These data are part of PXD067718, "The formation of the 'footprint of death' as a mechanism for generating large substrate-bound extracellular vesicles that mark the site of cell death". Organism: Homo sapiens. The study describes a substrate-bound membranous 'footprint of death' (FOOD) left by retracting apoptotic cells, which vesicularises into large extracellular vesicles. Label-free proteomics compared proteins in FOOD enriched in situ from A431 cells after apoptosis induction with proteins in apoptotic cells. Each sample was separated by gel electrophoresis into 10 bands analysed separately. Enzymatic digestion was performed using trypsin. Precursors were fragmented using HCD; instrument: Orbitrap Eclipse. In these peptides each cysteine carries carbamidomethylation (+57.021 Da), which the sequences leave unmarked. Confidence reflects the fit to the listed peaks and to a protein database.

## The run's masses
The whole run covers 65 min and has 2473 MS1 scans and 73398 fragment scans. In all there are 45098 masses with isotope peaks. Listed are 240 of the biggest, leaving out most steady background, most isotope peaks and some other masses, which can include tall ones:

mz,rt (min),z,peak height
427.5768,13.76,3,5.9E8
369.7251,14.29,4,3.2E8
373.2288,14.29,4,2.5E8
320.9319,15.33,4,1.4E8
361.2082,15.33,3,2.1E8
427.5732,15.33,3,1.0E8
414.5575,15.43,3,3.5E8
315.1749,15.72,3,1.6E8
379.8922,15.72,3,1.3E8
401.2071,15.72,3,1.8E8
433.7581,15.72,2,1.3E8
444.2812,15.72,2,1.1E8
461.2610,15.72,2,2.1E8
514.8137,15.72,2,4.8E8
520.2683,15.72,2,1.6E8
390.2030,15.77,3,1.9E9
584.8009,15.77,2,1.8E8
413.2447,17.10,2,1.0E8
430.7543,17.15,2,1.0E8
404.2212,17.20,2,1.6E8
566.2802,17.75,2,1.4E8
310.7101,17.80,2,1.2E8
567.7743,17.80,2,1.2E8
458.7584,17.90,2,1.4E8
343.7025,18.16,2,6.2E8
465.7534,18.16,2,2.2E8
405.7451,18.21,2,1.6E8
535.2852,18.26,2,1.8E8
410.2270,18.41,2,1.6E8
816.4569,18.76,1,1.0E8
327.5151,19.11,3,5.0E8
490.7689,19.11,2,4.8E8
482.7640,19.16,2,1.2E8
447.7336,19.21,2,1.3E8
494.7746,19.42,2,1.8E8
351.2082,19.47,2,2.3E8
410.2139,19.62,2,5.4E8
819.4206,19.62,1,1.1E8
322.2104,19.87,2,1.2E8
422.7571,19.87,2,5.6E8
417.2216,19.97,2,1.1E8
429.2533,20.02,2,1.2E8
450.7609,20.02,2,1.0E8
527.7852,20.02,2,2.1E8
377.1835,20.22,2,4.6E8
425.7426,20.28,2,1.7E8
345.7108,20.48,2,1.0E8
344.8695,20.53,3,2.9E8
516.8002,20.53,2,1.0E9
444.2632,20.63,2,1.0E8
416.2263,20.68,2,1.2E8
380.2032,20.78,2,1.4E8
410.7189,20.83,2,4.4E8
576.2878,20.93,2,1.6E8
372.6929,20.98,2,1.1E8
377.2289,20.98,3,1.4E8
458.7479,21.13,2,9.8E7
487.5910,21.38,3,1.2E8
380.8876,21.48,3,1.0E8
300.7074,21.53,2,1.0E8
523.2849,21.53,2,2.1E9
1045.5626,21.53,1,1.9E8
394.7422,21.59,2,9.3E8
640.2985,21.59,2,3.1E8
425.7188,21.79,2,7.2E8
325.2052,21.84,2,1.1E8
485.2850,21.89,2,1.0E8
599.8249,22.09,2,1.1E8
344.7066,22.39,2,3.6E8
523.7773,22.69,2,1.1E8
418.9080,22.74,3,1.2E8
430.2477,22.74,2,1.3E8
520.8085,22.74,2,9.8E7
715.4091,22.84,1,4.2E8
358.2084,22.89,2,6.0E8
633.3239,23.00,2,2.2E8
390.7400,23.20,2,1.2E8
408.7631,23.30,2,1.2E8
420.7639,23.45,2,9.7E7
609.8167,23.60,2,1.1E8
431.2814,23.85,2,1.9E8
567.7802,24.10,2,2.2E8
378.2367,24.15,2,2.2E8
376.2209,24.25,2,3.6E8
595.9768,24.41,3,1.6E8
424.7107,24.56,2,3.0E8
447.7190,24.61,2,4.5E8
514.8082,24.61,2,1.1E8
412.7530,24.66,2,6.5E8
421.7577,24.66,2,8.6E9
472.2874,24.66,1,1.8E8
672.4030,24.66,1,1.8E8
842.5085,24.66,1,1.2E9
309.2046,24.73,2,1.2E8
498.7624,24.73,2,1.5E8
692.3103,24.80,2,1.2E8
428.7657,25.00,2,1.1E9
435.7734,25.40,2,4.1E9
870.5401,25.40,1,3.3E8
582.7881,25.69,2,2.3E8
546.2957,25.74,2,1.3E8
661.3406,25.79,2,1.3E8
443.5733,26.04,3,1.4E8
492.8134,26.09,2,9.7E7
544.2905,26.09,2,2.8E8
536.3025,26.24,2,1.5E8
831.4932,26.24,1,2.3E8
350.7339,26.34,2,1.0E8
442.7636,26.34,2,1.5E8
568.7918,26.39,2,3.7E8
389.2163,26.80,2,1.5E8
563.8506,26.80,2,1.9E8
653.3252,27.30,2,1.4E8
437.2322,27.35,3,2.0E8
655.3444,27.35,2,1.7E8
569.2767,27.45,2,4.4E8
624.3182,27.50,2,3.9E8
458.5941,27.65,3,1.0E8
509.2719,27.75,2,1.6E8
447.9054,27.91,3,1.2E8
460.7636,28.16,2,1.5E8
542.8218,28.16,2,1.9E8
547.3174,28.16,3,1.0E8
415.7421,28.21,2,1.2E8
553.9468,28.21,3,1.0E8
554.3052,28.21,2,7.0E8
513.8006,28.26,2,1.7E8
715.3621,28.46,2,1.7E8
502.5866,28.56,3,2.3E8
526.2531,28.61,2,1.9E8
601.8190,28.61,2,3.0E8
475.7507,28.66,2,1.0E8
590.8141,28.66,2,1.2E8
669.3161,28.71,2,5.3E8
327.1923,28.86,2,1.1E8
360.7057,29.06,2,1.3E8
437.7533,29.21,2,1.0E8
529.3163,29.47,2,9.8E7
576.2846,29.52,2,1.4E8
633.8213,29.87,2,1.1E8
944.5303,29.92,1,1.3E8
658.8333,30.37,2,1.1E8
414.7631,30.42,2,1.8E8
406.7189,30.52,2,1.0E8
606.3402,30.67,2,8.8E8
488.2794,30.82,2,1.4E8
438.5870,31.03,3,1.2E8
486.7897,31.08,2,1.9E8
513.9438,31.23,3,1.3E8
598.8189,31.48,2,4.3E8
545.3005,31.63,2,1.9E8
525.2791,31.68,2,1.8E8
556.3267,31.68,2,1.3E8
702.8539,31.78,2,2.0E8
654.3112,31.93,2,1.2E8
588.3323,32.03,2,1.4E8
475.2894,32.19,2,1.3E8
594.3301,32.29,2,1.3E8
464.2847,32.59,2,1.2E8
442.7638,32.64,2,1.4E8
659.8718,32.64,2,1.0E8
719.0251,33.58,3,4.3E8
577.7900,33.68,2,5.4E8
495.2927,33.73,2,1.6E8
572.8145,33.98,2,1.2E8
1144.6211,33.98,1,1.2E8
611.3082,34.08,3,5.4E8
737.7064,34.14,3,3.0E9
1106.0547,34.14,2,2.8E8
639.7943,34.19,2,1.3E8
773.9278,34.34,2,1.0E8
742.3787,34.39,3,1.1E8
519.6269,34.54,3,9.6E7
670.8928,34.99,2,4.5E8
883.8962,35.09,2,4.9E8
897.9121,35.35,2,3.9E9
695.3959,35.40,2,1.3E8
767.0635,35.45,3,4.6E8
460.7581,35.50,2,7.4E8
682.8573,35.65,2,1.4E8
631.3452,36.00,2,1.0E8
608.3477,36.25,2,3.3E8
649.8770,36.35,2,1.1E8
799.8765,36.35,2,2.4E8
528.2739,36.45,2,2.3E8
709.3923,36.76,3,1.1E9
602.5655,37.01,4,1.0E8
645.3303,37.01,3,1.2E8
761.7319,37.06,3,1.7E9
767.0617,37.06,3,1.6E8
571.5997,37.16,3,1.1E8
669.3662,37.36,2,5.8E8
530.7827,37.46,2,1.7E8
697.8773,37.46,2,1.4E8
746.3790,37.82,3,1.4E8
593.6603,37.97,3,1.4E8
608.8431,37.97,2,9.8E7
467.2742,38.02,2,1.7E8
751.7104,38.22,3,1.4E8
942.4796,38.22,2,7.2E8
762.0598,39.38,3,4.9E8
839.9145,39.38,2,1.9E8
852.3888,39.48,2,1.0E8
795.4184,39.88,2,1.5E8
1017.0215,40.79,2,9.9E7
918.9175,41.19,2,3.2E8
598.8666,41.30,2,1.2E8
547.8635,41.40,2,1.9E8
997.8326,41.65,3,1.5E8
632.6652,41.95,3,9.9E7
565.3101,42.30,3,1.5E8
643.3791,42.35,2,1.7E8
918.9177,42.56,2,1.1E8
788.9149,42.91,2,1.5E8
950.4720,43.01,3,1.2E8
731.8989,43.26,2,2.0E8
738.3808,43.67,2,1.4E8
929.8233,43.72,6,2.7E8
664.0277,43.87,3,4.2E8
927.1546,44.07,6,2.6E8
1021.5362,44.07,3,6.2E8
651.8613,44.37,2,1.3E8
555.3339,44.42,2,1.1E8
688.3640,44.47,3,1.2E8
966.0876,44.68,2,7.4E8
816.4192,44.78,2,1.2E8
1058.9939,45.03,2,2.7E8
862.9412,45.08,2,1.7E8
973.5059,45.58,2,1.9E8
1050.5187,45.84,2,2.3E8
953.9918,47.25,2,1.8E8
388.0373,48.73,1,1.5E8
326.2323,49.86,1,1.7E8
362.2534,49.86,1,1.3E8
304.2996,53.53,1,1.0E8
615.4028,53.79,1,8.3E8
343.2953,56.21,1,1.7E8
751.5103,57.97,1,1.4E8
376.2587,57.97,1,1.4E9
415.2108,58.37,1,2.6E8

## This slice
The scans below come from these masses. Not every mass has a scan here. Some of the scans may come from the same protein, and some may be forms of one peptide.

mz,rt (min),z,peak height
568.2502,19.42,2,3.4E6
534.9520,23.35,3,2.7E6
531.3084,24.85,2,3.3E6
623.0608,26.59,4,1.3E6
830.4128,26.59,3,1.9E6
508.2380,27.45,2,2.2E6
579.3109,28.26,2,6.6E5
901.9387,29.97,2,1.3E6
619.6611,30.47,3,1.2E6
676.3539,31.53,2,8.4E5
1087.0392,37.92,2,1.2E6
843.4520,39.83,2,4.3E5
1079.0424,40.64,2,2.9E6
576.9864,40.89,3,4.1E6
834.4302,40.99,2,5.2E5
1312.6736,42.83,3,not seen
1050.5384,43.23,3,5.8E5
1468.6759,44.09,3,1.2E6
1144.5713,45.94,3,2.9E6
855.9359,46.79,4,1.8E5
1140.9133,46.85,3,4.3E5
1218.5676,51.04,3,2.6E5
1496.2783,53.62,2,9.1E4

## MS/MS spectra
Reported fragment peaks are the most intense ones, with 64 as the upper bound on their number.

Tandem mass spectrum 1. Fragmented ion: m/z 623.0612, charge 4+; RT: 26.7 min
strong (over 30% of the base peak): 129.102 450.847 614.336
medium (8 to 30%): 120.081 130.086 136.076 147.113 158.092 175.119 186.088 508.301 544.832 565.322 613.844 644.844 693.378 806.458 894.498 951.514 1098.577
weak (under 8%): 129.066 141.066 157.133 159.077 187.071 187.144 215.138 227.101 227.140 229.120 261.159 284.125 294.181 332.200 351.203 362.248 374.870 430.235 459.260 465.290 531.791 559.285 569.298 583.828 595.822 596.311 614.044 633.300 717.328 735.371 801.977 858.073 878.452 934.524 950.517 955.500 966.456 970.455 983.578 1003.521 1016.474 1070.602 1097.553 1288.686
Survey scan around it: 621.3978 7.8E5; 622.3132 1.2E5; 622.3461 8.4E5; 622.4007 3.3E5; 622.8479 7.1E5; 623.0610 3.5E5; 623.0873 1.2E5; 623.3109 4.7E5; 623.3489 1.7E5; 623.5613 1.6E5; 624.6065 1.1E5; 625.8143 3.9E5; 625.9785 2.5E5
Proposed sequence: NAGEIGEMKDGVPEGAQLQGPVHR
Assignment confidence: 0.90
Source protein: a variant or close relative of Y-box-binding protein 3 (YBX3, P16989)
Annotated peaks: 175.119 y1; 508.301 y4; 565.322 y5; 693.378 y6; 806.458 y7; 934.524 y8; 531.791 y10^2; 596.311 y11^2; 1288.686 y12; 644.844 y12^2; 430.235 y12^3; 186.088 b2; 459.260 y8-NH3^2; 158.092 a2; 284.125 int PEG

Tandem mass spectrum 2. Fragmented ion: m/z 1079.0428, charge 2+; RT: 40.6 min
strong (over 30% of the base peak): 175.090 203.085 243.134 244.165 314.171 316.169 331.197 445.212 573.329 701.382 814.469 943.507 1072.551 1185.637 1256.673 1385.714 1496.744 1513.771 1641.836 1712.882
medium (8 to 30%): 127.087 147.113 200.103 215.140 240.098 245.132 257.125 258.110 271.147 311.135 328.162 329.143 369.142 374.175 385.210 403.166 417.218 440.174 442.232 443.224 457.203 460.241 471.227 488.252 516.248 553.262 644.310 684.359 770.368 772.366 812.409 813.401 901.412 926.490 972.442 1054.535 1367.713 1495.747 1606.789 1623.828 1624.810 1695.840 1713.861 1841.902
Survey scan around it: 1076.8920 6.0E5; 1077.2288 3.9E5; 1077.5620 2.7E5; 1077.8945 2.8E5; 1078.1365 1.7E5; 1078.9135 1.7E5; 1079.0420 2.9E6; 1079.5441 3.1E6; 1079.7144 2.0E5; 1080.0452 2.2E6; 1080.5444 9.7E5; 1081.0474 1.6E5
Proposed sequence: AMLEAQQEALEELQLESPK
Assignment confidence: 0.99
Source protein: Large ribosomal subunit protein mL40 (MRPL40, Q9NQ50)
Annotated peaks: 147.113 y1; 244.165 y2; 331.197 y3; 460.241 y4; 573.329 y5; 701.382 y6; 814.469 y7; 943.507 y8; 1072.551 y9; 1185.637 y10; 1256.673 y11; 1385.714 y12; 1513.771 y13; 1641.836 y14; 1712.882 y15; 1841.902 y16; 203.085 b2; 316.169 b3; 445.212 b4; 516.248 b5; 644.310 b6; 772.366 b7; 901.412 b8; 972.442 b9; 314.171 y3-NH3; 442.232 y4-H2O; 684.359 y6-NH3; 926.490 y8-NH3; 1054.535 y9-H2O; 1367.713 y12-H2O; 1496.744 y13-NH3; 1623.828 y14-H2O; 1624.810 y14-NH3; 812.409 y14-H2O^2; 1695.840 y15-NH3; 175.090 a2; 417.218 a4; 488.252 a5; 200.103 int AQ; 215.140 int LE-CO; 240.098 int QE-H2O; 243.134 int LE; 245.132 int ML; 257.125 int QQ; 258.110 int QE; 311.135 int EAQ-H2O; 328.162 int AQQ; 329.143 int EAQ; 374.175 int MLE; 457.203 int EAQQ

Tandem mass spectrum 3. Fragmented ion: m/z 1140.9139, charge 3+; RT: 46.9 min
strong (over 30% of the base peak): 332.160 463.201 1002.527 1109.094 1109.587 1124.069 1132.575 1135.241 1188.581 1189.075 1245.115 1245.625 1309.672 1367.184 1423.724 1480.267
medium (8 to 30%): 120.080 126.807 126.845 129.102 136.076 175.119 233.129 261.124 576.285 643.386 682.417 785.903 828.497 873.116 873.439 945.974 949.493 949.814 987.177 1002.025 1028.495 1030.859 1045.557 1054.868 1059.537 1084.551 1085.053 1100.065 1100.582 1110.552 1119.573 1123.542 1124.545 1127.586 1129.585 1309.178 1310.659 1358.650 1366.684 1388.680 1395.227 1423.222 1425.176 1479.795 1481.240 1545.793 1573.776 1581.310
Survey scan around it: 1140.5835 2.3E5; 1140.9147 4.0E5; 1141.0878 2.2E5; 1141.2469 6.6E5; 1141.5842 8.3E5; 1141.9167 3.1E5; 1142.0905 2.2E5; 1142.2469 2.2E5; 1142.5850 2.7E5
Proposed sequence: [Acetyl]-AFAMIIDKLEEDINSSMTNSTAASRPPVTLR
Assignment confidence: 0.35
Could also be: anything else, probability 0.65
Source protein: Poly(rC)-binding protein 1 (PCBP1, Q15365), if the peptide is right
Annotated peaks: 175.119 y1; 682.417 y6; 1002.025 y19^2; 1059.537 y20^2; 1124.069 y21^2; 1188.581 y22^2; 1245.115 y23^2; 1309.178 y24^2; 1366.684 y25^2; 1423.222 y26^2; 261.124 b2; 332.160 b3; 463.201 b4; 576.285 b5; 1045.557 b9; 233.129 a2; 1135.241 prec-NH3^3; 120.080 Imm-F; 1189.075 y22^2 M+1; 1245.625 y23^2 M+1; 1309.672 y24^2 M+1; 1367.184 y25^2 M+1

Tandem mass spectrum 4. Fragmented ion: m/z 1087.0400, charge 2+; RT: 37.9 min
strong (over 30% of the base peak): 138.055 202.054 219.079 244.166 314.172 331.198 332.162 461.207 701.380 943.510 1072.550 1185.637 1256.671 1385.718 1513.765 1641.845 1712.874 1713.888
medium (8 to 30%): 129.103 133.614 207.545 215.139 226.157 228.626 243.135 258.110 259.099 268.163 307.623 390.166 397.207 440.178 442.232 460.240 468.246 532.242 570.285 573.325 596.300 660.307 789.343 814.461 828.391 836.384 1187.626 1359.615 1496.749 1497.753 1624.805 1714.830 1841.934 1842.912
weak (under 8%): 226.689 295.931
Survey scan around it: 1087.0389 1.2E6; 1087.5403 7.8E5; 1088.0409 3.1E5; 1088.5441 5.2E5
Compared with scan 2, the neutral mass is about 15.99 Da heavier. The peaks in common include that scan's y9, y10, y11, y12, y13, y14, y15 and y16. Shifted by that mass: that scan's b2 to 219.079, b3 to 332.162, b4 to 461.207, b5 to 532.242, b6 to 660.307.
Proposed sequence: AM[Oxidation]LEAQQEALEELQLESPK
Assignment confidence: 0.99
Source protein: Large ribosomal subunit protein mL40 (MRPL40, Q9NQ50)
Annotated peaks: 244.166 y2; 331.198 y3; 460.240 y4; 573.325 y5; 701.380 y6; 814.461 y7; 943.510 y8; 1072.550 y9; 1185.637 y10; 1256.671 y11; 1385.718 y12; 1513.765 y13; 1641.845 y14; 1712.874 y15; 1841.934 y16; 219.079 b2; 332.162 b3; 461.207 b4; 532.242 b5; 660.307 b6; 1359.615 b12; 129.103 y1-H2O; 226.157 y2-H2O; 314.172 y3-NH3; 442.232 y4-H2O; 1496.749 y13-NH3; 1624.805 y14-NH3; 268.163 b3-CH4SO; 397.207 b4-CH4SO; 468.246 b5-CH4SO; 596.300 b6-CH4SO; 215.139 int LE-CO; 243.135 int LE; 258.110 int QE; 390.166 int M[Oxidation]LE; 1497.753 y13-NH3 M+1; 1713.888 y15 M+1

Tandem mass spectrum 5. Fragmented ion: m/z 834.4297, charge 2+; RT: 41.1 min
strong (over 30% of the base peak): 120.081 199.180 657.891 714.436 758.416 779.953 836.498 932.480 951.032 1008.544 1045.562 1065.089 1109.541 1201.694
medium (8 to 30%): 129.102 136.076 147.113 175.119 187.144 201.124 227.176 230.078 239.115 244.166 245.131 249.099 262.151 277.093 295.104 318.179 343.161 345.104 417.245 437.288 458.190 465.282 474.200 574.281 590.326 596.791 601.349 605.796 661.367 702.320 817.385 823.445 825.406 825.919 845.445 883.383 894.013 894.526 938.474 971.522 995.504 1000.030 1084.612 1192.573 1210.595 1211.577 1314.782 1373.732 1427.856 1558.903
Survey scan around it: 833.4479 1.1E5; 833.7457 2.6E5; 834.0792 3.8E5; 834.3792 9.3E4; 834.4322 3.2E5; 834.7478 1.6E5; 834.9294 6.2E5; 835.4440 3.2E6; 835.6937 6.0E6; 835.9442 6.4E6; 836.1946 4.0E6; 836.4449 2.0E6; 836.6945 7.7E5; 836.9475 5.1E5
Proposed sequence: no reliable match

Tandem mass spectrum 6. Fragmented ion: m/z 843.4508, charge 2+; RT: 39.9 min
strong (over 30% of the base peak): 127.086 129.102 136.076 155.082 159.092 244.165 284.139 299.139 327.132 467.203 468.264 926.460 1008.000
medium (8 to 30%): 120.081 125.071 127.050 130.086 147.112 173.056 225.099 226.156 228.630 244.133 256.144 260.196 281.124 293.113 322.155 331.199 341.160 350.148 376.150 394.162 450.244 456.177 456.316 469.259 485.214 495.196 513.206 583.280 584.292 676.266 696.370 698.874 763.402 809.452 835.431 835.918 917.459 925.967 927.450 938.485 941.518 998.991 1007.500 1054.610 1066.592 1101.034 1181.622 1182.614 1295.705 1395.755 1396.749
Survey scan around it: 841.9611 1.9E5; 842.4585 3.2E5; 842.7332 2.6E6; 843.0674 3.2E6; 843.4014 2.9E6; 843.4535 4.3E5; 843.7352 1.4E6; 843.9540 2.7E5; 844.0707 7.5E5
Proposed sequence: SDTSQILEENIPVLK
Assignment confidence: 0.90
Source protein: Breast carcinoma-amplified sequence 4 (BCAS4, Q8TDM0)
Annotated peaks: 147.112 y1; 260.196 y2; 456.316 y4; 1054.610 y9; 129.102 y1-H2O; 130.086 y1-NH3
Likely also present: GDGPWYYYETIDKELIDHSPK/3 at m/z 842.73, with 173.056 b2; 244.165 y2; 331.199 y3; 513.206 b5; 583.280 y5; 676.266 b6; 696.370 y6; 809.452 y7; 938.485 y8; 1066.592 y9

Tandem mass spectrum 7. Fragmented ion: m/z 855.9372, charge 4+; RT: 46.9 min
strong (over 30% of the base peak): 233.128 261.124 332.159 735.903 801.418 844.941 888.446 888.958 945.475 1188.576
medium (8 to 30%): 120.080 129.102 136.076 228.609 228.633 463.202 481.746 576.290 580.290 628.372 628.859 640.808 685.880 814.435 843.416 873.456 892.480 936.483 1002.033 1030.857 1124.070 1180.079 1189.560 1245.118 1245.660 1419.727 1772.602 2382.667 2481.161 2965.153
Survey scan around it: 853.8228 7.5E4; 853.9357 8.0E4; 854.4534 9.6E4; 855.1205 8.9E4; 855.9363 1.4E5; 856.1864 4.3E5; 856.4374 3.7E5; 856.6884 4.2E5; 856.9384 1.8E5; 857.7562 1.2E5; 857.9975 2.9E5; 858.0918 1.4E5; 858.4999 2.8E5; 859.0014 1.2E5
Proposed sequence: [Acetyl]-AFAMIIDKLEEDINSSMTNSTAASRPPVTLR
Assignment confidence: 0.40
Could also be: anything else, probability 0.60
Source protein: Poly(rC)-binding protein 1 (PCBP1, Q15365), if the peptide is right
Annotated peaks: 735.903 y14^2; 801.418 y15^2; 844.941 y16^2; 888.446 y17^2; 945.475 y18^2; 1002.033 y19^2; 1124.070 y21^2; 1188.576 y22^2; 1245.118 y23^2; 261.124 b2; 332.159 b3; 463.202 b4; 576.290 b5; 936.483 y18-H2O^2; 1180.079 y22-NH3^2; 233.128 a2; 120.080 Imm-F

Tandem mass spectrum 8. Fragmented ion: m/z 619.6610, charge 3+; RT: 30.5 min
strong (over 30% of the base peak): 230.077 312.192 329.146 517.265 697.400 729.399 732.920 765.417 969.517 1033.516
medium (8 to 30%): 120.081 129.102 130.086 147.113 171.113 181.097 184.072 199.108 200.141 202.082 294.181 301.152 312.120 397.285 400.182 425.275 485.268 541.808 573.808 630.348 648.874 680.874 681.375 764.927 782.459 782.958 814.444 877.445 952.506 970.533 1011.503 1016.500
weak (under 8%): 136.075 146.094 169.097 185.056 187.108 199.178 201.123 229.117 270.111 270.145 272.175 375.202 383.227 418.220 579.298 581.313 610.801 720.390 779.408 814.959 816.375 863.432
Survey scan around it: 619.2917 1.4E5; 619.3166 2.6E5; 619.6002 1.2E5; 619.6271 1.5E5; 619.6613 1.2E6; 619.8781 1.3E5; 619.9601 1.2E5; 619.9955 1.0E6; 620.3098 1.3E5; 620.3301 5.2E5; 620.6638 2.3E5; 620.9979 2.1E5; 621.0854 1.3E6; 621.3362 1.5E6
Proposed sequence: NDVAPTIIPTPM[Oxidation]YRPR
Assignment confidence: 0.98
Source protein: Cadherin-3 (CDH3, P22223)
Annotated peaks: 272.175 y2; 418.220 y6^2; 1033.516 y8; 517.265 y8^2; 573.808 y9^2; 630.348 y10^2; 680.874 y11^2; 729.399 y12^2; 764.927 y13^2; 814.444 y14^2; 230.077 b2; 329.146 b3; 400.182 b4; 1016.500 y8-NH3; 485.268 y8-CH4SO^2; 541.808 y9-CH4SO^2; 648.874 y11-CH4SO^2; 697.400 y12-CH4SO^2; 720.390 y12-H2O^2; 732.920 y13-CH4SO^2; 782.459 y14-CH4SO^2; 312.120 b3-NH3; 202.082 a2; 301.152 a3; 169.097 int AP; 171.113 int VA; 181.097 int PT-H2O; 199.108 int PT; 270.145 int APT; 294.181 int PTI-H2O; 312.192 int PTI; 383.227 int APTI; 425.275 int PTII; 136.075 Imm-Y; 681.375 y11^2 M+1; 782.958 y14-CH4SO^2 M+1

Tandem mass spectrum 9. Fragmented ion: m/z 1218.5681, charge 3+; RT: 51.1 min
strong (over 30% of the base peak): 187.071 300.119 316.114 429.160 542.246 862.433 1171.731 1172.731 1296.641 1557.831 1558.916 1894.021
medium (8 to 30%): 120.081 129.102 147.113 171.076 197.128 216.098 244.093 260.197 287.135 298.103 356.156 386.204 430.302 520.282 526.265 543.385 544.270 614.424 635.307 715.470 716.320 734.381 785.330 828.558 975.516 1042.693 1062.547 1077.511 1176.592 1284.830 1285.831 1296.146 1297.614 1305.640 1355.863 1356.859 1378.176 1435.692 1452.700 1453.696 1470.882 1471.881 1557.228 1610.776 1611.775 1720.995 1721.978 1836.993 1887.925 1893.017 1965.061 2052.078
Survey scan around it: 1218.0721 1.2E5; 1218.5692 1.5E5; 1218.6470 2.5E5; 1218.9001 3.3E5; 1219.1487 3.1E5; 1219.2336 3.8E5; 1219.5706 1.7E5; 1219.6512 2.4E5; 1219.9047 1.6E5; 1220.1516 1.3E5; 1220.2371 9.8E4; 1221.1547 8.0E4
Proposed sequence: [Acetyl]-AGEEINEDYPVEIHEYLSAFENSIGAVDEMLK
Assignment confidence: 0.99
Source protein: Nuclear nucleic acid-binding protein C1D (C1D, Q13901)
Annotated peaks: 147.113 y1; 260.197 y2; 520.282 y4; 635.307 y5; 734.381 y6; 862.433 y8; 975.516 y9; 1062.547 y10; 1176.592 y11; 1305.640 y12; 1452.700 y13; 1610.776 y15; 1296.146 y23^2; 171.076 b2; 300.119 b3; 429.160 b4; 542.246 b5; 785.330 b7; 129.102 y1-H2O; 298.103 int GEE-H2O; 316.114 int GEE; 120.081 Imm-F; 1453.696 y13 M+1; 1611.775 y15 M+1
Likely also present: AVSGASAGDYSDAIETLLTAIAVIK/2 at m/z 1218.65, with 386.204 b5; 430.302 y4; 543.385 y5; 544.270 b7; 614.424 y6; 715.470 y7; 716.320 b9; 828.558 y8; 1042.693 y10; 1171.731 y11; 1470.882 y14; 1893.017 y18

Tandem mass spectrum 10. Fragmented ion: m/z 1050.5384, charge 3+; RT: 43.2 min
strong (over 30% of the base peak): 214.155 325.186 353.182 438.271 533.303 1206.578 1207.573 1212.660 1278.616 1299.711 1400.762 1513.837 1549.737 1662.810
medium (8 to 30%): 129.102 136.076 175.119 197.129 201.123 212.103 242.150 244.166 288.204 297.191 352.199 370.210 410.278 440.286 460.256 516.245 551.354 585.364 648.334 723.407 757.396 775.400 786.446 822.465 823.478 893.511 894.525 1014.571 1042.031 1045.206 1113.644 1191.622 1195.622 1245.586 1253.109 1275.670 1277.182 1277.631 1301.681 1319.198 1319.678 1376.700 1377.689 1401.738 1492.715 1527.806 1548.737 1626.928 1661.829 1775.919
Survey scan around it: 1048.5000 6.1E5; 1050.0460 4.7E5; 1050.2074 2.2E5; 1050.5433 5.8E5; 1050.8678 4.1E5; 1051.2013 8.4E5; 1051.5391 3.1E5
Proposed sequence: QIQYLDSM[Oxidation]NGEDLLLTGEVSWRPLVEK
Assignment confidence: 0.90
Source protein: Ubiquinol-cytochrome c reductase complex assembly factor 1 (UQCC1, Q9NVA1)
Annotated peaks: 585.364 y5; 1014.571 y8; 1113.644 y9; 1299.711 y11; 1400.762 y12; 1513.837 y13; 1626.928 y14; 242.150 b2; 370.210 b3; 129.102 y1-H2O; 352.199 b3-H2O; 353.182 b3-NH3; 516.245 b4-NH3; 214.155 a2; 136.076 Imm-Y

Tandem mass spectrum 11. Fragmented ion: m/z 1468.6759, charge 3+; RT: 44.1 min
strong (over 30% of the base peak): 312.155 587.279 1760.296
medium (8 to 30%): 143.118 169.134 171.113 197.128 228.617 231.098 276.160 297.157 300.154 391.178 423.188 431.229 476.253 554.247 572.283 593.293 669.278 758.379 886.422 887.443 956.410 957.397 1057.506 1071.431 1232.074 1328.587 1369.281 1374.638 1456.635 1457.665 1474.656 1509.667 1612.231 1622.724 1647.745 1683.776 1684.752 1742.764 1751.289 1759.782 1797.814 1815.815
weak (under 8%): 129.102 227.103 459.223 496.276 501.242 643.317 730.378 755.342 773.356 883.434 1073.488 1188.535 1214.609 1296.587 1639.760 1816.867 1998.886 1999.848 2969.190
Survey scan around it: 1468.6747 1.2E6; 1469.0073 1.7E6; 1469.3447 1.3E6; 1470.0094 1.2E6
Proposed sequence: GLEPVDFQPQAGFAAEGVESGTAFSDINLQEKDWTDYDEK
Assignment confidence: 0.90
Source protein: CXXC motif containing zinc binding protein (CZIB, Q9NWV4)
Annotated peaks: 276.160 y2; 391.178 y3; 554.247 y4; 669.278 y5; 956.410 y7; 1071.431 y8; 1328.587 y10; 1456.635 y11; 1683.776 y13; 1998.886 y16; 1073.488 y17^2; 1509.667 y27^2; 1759.782 y32^2; 171.113 b2; 300.154 b3; 496.276 b5; 758.379 b7; 886.422 b8; 129.102 y1-H2O; 1751.289 y32-NH3^2; 593.293 b6-H2O; 1639.760 b16-H2O; 143.118 a2; 730.378 a7; 297.157 int PQA; 312.155 int PVD; 459.223 int PVDF; 572.283 int PQAGFA

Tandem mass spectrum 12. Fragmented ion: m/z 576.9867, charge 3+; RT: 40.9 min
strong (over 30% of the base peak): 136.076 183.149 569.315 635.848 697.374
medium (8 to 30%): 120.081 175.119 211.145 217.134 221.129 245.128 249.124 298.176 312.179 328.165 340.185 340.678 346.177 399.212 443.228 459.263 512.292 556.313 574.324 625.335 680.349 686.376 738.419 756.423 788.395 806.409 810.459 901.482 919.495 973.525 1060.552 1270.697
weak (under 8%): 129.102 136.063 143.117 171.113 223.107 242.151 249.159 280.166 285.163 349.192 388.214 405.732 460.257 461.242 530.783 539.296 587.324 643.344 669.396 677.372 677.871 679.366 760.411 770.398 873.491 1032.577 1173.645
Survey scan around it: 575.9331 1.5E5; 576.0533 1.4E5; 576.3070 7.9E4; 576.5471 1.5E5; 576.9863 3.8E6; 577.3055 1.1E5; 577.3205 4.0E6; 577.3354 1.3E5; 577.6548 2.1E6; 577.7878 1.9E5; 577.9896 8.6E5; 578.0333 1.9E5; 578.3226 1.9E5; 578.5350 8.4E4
Proposed sequence: LPFTPLSYIQGLSHR
Assignment confidence: 0.98
Source protein: Calcium load-activated calcium channel (TMCO1, Q9UM00)
Annotated peaks: 175.119 y1; 312.179 y2; 399.212 y3; 512.292 y4; 569.315 y5; 285.163 y5^2; 697.374 y6; 349.192 y6^2; 810.459 y7; 405.732 y7^2; 973.525 y8; 1060.552 y9; 530.783 y9^2; 1173.645 y10; 587.324 y10^2; 1270.697 y11; 635.848 y11^2; 686.376 y12^2; 539.296 y14^3; 211.145 b2; 459.263 b4; 556.313 b5; 669.396 b6; 756.423 b7; 919.495 b8; 1032.577 b9; 679.366 y6-H2O; 680.349 y6-NH3; 340.185 y6-H2O^2; 340.678 y6-NH3^2; 677.372 y12-H2O^2; 677.871 y12-NH3^2; 738.419 b7-H2O; 901.482 b8-H2O; 183.149 a2; 143.117 int GL-CO; 171.113 int GL; 217.134 int PF-CO; 221.129 int FT-CO; 242.151 int IQ; 245.128 int PF; 249.124 int FT; 280.166 int PLS-H2O; 298.176 int PLS; 328.165 int PFT-H2O; 346.177 int PFT; 443.228 int PFTP; 461.242 int PLSY; 574.324 int PLSYI; 643.344 int PFTPLS; 120.081 Imm-F; 136.076 Imm-Y

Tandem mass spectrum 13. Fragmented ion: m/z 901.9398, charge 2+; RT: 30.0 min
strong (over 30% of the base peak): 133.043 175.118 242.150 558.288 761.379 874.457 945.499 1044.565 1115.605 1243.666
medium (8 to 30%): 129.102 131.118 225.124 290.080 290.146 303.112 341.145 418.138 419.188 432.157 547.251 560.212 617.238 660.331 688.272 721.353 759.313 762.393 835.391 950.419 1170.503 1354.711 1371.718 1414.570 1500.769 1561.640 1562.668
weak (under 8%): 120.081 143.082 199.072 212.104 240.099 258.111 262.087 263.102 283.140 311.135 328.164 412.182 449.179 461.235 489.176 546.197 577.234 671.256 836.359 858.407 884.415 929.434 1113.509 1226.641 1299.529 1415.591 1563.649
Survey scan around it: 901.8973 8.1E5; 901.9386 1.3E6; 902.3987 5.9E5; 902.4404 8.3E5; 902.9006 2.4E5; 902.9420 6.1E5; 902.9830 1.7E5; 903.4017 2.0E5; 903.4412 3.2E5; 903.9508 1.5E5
Proposed sequence: AACEQQAVALTLQEDR
Assignment confidence: 0.99
Source protein: Protein PAXX (PAXX, Q9BUH6)
Annotated peaks: 175.118 y1; 290.146 y2; 419.188 y3; 547.251 y4; 660.331 y5; 761.379 y6; 874.457 y7; 945.499 y8; 1044.565 y9; 1115.605 y10; 1243.666 y11; 1371.718 y12; 1500.769 y13; 143.082 b2; 303.112 b3; 432.157 b4; 560.212 b5; 688.272 b6; 759.313 b7; 1226.641 y11-NH3; 1354.711 y12-NH3; 671.256 b6-NH3; 262.087 int CE-CO; 290.080 int CE; 328.164 int QQA; 418.138 int CEQ; 489.176 int ACEQ; 546.197 int CEQQ; 133.043 Imm-C(cam)
Likely also present: IQFDEGYDNYPGQEK/2 at m/z 901.90, with 242.150 b2; 461.235 y4; 558.288 y5; 721.353 y6; 835.391 y7; 950.419 y8; 1170.503 y10; 1414.570 y12; 1561.640 y13

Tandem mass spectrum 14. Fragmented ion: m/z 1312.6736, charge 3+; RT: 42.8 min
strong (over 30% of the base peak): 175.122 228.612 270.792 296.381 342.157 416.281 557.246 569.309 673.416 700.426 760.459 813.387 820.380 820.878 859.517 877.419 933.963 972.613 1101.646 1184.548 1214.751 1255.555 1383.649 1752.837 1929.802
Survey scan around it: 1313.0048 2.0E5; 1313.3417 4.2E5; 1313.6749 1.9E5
Proposed sequence: ANSHFIEEQQAQQQLIVEQQDEQLELVSGSIGVLK
Assignment confidence: 0.90
Source protein: Syntaxin-6 (STX6, O43752)
Annotated peaks: 416.281 y4; 673.416 y7; 760.459 y8; 859.517 y9; 972.613 y10; 1101.646 y11; 1214.751 y12; 557.246 b5; 1184.548 b10; 1255.555 b11; 1383.649 b12; 820.380 b14^2; 1752.837 b15; 820.878 b14^2 M+1

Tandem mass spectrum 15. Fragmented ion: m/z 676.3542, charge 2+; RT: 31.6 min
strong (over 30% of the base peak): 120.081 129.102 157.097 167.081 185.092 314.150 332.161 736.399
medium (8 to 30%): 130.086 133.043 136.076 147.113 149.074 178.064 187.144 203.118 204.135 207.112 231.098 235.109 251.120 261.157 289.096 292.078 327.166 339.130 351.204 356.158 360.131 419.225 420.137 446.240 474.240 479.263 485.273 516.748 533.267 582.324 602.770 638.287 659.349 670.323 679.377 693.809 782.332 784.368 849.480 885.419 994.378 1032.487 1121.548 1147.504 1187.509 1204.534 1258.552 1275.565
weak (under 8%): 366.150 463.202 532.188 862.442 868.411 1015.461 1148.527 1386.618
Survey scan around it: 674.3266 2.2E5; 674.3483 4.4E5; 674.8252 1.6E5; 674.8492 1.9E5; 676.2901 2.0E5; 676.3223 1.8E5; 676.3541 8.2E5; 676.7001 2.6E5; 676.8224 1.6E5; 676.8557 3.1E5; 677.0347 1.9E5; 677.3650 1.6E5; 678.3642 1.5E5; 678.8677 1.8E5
Proposed sequence: [Acetyl]-QAGGFLGPPPPSGK
Assignment confidence: 0.90
Source protein: Calcium load-activated calcium channel (TMCO1, Q9UM00)
Annotated peaks: 147.113 y1; 204.135 y2; 485.273 y5; 582.324 y6; 679.377 y7; 736.399 y8; 849.480 y9; 356.158 b4; 129.102 y1-H2O; 130.086 y1-NH3; 339.130 b4-NH3; 120.081 Imm-F

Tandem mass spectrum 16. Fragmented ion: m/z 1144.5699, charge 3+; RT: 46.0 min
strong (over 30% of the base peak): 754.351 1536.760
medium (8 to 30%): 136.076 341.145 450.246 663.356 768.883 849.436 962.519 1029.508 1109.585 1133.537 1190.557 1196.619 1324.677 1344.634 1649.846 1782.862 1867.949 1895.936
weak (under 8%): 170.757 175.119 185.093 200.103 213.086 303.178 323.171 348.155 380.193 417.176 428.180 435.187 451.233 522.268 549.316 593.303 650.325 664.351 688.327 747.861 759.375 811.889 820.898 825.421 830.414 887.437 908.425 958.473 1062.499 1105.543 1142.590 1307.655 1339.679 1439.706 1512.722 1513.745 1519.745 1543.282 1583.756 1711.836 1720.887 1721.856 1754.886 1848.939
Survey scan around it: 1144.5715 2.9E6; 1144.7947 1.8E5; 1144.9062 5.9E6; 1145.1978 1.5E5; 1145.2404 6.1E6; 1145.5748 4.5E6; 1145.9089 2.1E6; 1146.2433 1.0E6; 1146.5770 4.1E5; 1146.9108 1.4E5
Proposed sequence: [Acetyl]-AAYSYRPGPGAGPGPAAGAALPDQSFLWNVFQR
Assignment confidence: 0.99
Source protein: Programmed cell death protein 6 (PDCD6, O75340)
Annotated peaks: 175.119 y1; 303.178 y2; 450.246 y3; 549.316 y4; 663.356 y5; 849.436 y6; 962.519 y7; 1109.585 y8; 1196.619 y9; 1324.677 y10; 1439.706 y11; 1536.760 y12; 768.883 y12^2; 1649.846 y13; 825.421 y13^2; 1720.887 y14; 1848.939 y16; 1339.679 y27^2; 185.093 b2; 348.155 b3; 435.187 b4; 754.351 b6; 908.425 b8; 1062.499 b10; 1133.537 b11; 1190.557 b12; 1344.634 b14; 1512.722 b16; 1583.756 b17; 820.898 b18^2; 1782.862 b20; 1895.936 b21; 1307.655 y10-NH3; 1519.745 y12-NH3; 417.176 b4-H2O; 747.861 b16-H2O^2; 811.889 b18-H2O^2; 1105.543 a11; 1867.949 a21; 200.103 int AAG; 213.086 int PD; 323.171 int PGPA; 341.145 int PDQ; 380.193 int PGPGA; 428.180 int PDQS; 451.233 int PGPAAG; 688.327 int PDQSFL; 136.076 Imm-Y

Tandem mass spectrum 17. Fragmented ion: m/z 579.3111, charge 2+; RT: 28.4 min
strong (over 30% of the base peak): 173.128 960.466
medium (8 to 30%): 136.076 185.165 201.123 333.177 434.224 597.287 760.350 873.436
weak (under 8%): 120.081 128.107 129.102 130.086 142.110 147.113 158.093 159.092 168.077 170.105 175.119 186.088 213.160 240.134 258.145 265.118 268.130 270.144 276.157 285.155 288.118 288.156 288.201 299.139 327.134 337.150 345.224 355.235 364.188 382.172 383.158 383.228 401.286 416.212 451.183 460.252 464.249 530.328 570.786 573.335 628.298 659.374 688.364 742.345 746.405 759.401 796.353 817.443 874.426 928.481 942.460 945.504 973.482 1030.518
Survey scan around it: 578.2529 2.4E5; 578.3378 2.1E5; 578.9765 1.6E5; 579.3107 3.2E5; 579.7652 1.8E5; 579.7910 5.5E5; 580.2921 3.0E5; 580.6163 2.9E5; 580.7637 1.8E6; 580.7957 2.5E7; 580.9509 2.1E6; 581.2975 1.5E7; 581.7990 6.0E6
Proposed sequence: QQLEEELLR
Assignment confidence: 0.80
Could also be: PKDGETIELR, probability 0.05; anything else, probability 0.15
The fragments do not clearly separate these candidates.
Source protein: Fibrinogen silencer-binding protein (FSBP, O95073), if the peptide is right
Annotated peaks (top candidate): 175.119 y1; 288.201 y2; 401.286 y3; 530.328 y4; 659.374 y5; 628.298 b5; 158.093 y1-NH3

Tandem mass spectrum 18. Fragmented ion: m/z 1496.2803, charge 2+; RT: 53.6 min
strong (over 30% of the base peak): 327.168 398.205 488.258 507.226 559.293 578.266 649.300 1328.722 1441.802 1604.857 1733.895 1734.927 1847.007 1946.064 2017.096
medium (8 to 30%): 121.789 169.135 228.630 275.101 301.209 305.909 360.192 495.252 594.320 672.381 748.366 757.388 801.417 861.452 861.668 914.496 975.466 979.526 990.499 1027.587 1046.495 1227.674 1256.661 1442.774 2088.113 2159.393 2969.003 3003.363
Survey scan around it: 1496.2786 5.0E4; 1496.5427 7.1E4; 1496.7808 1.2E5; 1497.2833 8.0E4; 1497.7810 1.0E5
Proposed sequence: [Acetyl]-VGAGAPVYM[Oxidation]AAVLEYLTAEILELAGNAAR
Assignment confidence: 0.90
Source protein: Histone H2A type 2-A (H2AC18, Q6FI13) (or a close relative)
Annotated peaks: 488.258 y5; 559.293 y6; 672.381 y7; 801.417 y8; 914.496 y9; 1027.587 y10; 1227.674 y12; 1328.722 y13; 1441.802 y14; 1604.857 y15; 1733.895 y16; 1847.007 y17; 1946.064 y18; 2017.096 y19; 2088.113 y20; 327.168 b4; 398.205 b5; 495.252 b6; 594.320 b7; 757.388 b8; 975.466 b10; 1046.495 b11; 360.192 int PVY; 507.226 int PVYM[Oxidation]; 578.266 int PVYM[Oxidation]A; 649.300 int PVYM[Oxidation]AA

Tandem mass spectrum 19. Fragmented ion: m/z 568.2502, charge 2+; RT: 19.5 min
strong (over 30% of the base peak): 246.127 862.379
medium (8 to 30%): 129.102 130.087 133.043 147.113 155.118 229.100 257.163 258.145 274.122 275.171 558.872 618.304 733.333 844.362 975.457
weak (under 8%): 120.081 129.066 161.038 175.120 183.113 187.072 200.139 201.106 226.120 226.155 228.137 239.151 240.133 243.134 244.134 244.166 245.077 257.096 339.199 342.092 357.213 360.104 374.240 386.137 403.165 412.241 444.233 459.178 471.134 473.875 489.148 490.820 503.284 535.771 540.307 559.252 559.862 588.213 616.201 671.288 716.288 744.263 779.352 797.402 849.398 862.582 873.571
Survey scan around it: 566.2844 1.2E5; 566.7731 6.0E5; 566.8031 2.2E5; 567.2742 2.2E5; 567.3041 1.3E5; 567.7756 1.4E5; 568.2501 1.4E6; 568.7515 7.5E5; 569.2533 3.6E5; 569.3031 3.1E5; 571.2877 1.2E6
Proposed sequence: CLEDDEVQK
Assignment confidence: 0.99
Source protein: Claudin-1 (CLDN1, O95832)
Annotated peaks: 147.113 y1; 275.171 y2; 374.240 y3; 503.284 y4; 618.304 y5; 733.333 y6; 862.379 y7; 975.457 y8; 274.122 b2; 403.165 b3; 129.102 y1-H2O; 130.087 y1-NH3; 257.163 y2-H2O; 258.145 y2-NH3; 357.213 y3-NH3; 844.362 y7-H2O; 133.043 a1; 246.127 a2; 243.134 int LE; 245.077 int ED; 342.092 int EDD-H2O; 360.104 int EDD; 489.148 int EDDE

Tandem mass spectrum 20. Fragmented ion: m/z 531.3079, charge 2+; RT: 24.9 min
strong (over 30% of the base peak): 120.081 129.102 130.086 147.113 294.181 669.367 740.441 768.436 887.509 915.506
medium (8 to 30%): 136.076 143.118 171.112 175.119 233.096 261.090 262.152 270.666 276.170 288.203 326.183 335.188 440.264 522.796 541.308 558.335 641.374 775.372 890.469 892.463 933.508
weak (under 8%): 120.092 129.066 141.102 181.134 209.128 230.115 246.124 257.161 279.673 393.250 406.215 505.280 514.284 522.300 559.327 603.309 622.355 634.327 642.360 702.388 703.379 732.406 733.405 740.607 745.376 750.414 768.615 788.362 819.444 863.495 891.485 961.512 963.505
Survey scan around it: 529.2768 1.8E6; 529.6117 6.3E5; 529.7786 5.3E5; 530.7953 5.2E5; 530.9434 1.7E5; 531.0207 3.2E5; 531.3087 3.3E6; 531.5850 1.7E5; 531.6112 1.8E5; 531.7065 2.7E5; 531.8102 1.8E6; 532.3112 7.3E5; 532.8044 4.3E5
Proposed sequence: [Acetyl]-RLQTQVFK
Assignment confidence: 0.85
Could also be: anything else, probability 0.15
Source protein: Small ribosomal subunit protein uS4 (RPS9, P46781)
Annotated peaks: 147.113 y1; 294.181 y2; 393.250 y3; 622.355 y5; 750.414 y6; 863.495 y7; 440.264 b3; 541.308 b4; 669.367 b5; 335.188 b5^2; 768.436 b6; 915.506 b7; 129.102 y1-H2O; 130.086 y1-NH3; 276.170 y2-H2O; 732.406 y6-H2O; 262.152 b4-H2O^2; 326.183 b5-H2O^2; 641.374 a5; 740.441 a6; 887.509 a7; 522.300 prec-H2O^2; 522.796 prec-NH3^2; 230.115 int QT; 120.081 Imm-F

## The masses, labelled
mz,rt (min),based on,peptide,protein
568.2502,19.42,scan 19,CLEDDEVQK,CLDN1
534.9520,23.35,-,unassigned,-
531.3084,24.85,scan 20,[Acetyl]-RLQTQVFK,RPS9
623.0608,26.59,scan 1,NAGEIGEMKDGVPEGAQLQGPVHR,a variant or close relative of YBX3
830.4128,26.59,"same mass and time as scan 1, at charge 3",NAGEIGEMKDGVPEGAQLQGPVHR,a variant or close relative of YBX3
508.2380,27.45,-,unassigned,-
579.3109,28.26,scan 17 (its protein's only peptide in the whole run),QQLEEELLR (uncertain),"FSBP, if the peptide is right (rests on one peptide)"
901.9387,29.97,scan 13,AACEQQAVALTLQEDR,PAXX
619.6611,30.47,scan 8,NDVAPTIIPTPM[Oxidation]YRPR,CDH3
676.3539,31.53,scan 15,[Acetyl]-QAGGFLGPPPPSGK,TMCO1
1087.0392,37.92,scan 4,AM[Oxidation]LEAQQEALEELQLESPK,MRPL40
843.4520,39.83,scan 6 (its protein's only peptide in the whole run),SDTSQILEENIPVLK,BCAS4 (rests on one peptide)
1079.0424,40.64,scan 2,AMLEAQQEALEELQLESPK,MRPL40
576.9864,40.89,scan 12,LPFTPLSYIQGLSHR,TMCO1
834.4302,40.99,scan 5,unassigned,-
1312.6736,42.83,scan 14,ANSHFIEEQQAQQQLIVEQQDEQLELVSGSIGVLK,STX6
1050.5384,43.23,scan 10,QIQYLDSM[Oxidation]NGEDLLLTGEVSWRPLVEK,UQCC1
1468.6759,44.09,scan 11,GLEPVDFQPQAGFAAEGVESGTAFSDINLQEKDWTDYDEK,CZIB
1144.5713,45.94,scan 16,[Acetyl]-AAYSYRPGPGAGPGPAAGAALPDQSFLWNVFQR,PDCD6
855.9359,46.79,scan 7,[Acetyl]-AFAMIIDKLEEDINSSMTNSTAASRPPVTLR (only a guess),"PCBP1, if the peptide is right"
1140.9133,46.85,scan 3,[Acetyl]-AFAMIIDKLEEDINSSMTNSTAASRPPVTLR (only a guess),"PCBP1, if the peptide is right"
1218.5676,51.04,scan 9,[Acetyl]-AGEEINEDYPVEIHEYLSAFENSIGAVDEMLK,C1D
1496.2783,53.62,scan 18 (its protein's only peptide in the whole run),[Acetyl]-VGAGAPVYM[Oxidation]AAVLEYLTAEILELAGNAAR,H2AC18 (or a close relative) (rests on one peptide)

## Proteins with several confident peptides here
- Scans 12 and 15: 2 peptides of Calcium load-activated calcium channel (TMCO1, Q9UM00). These scans cover residues 168-182 and 224-237 of its 239 residues.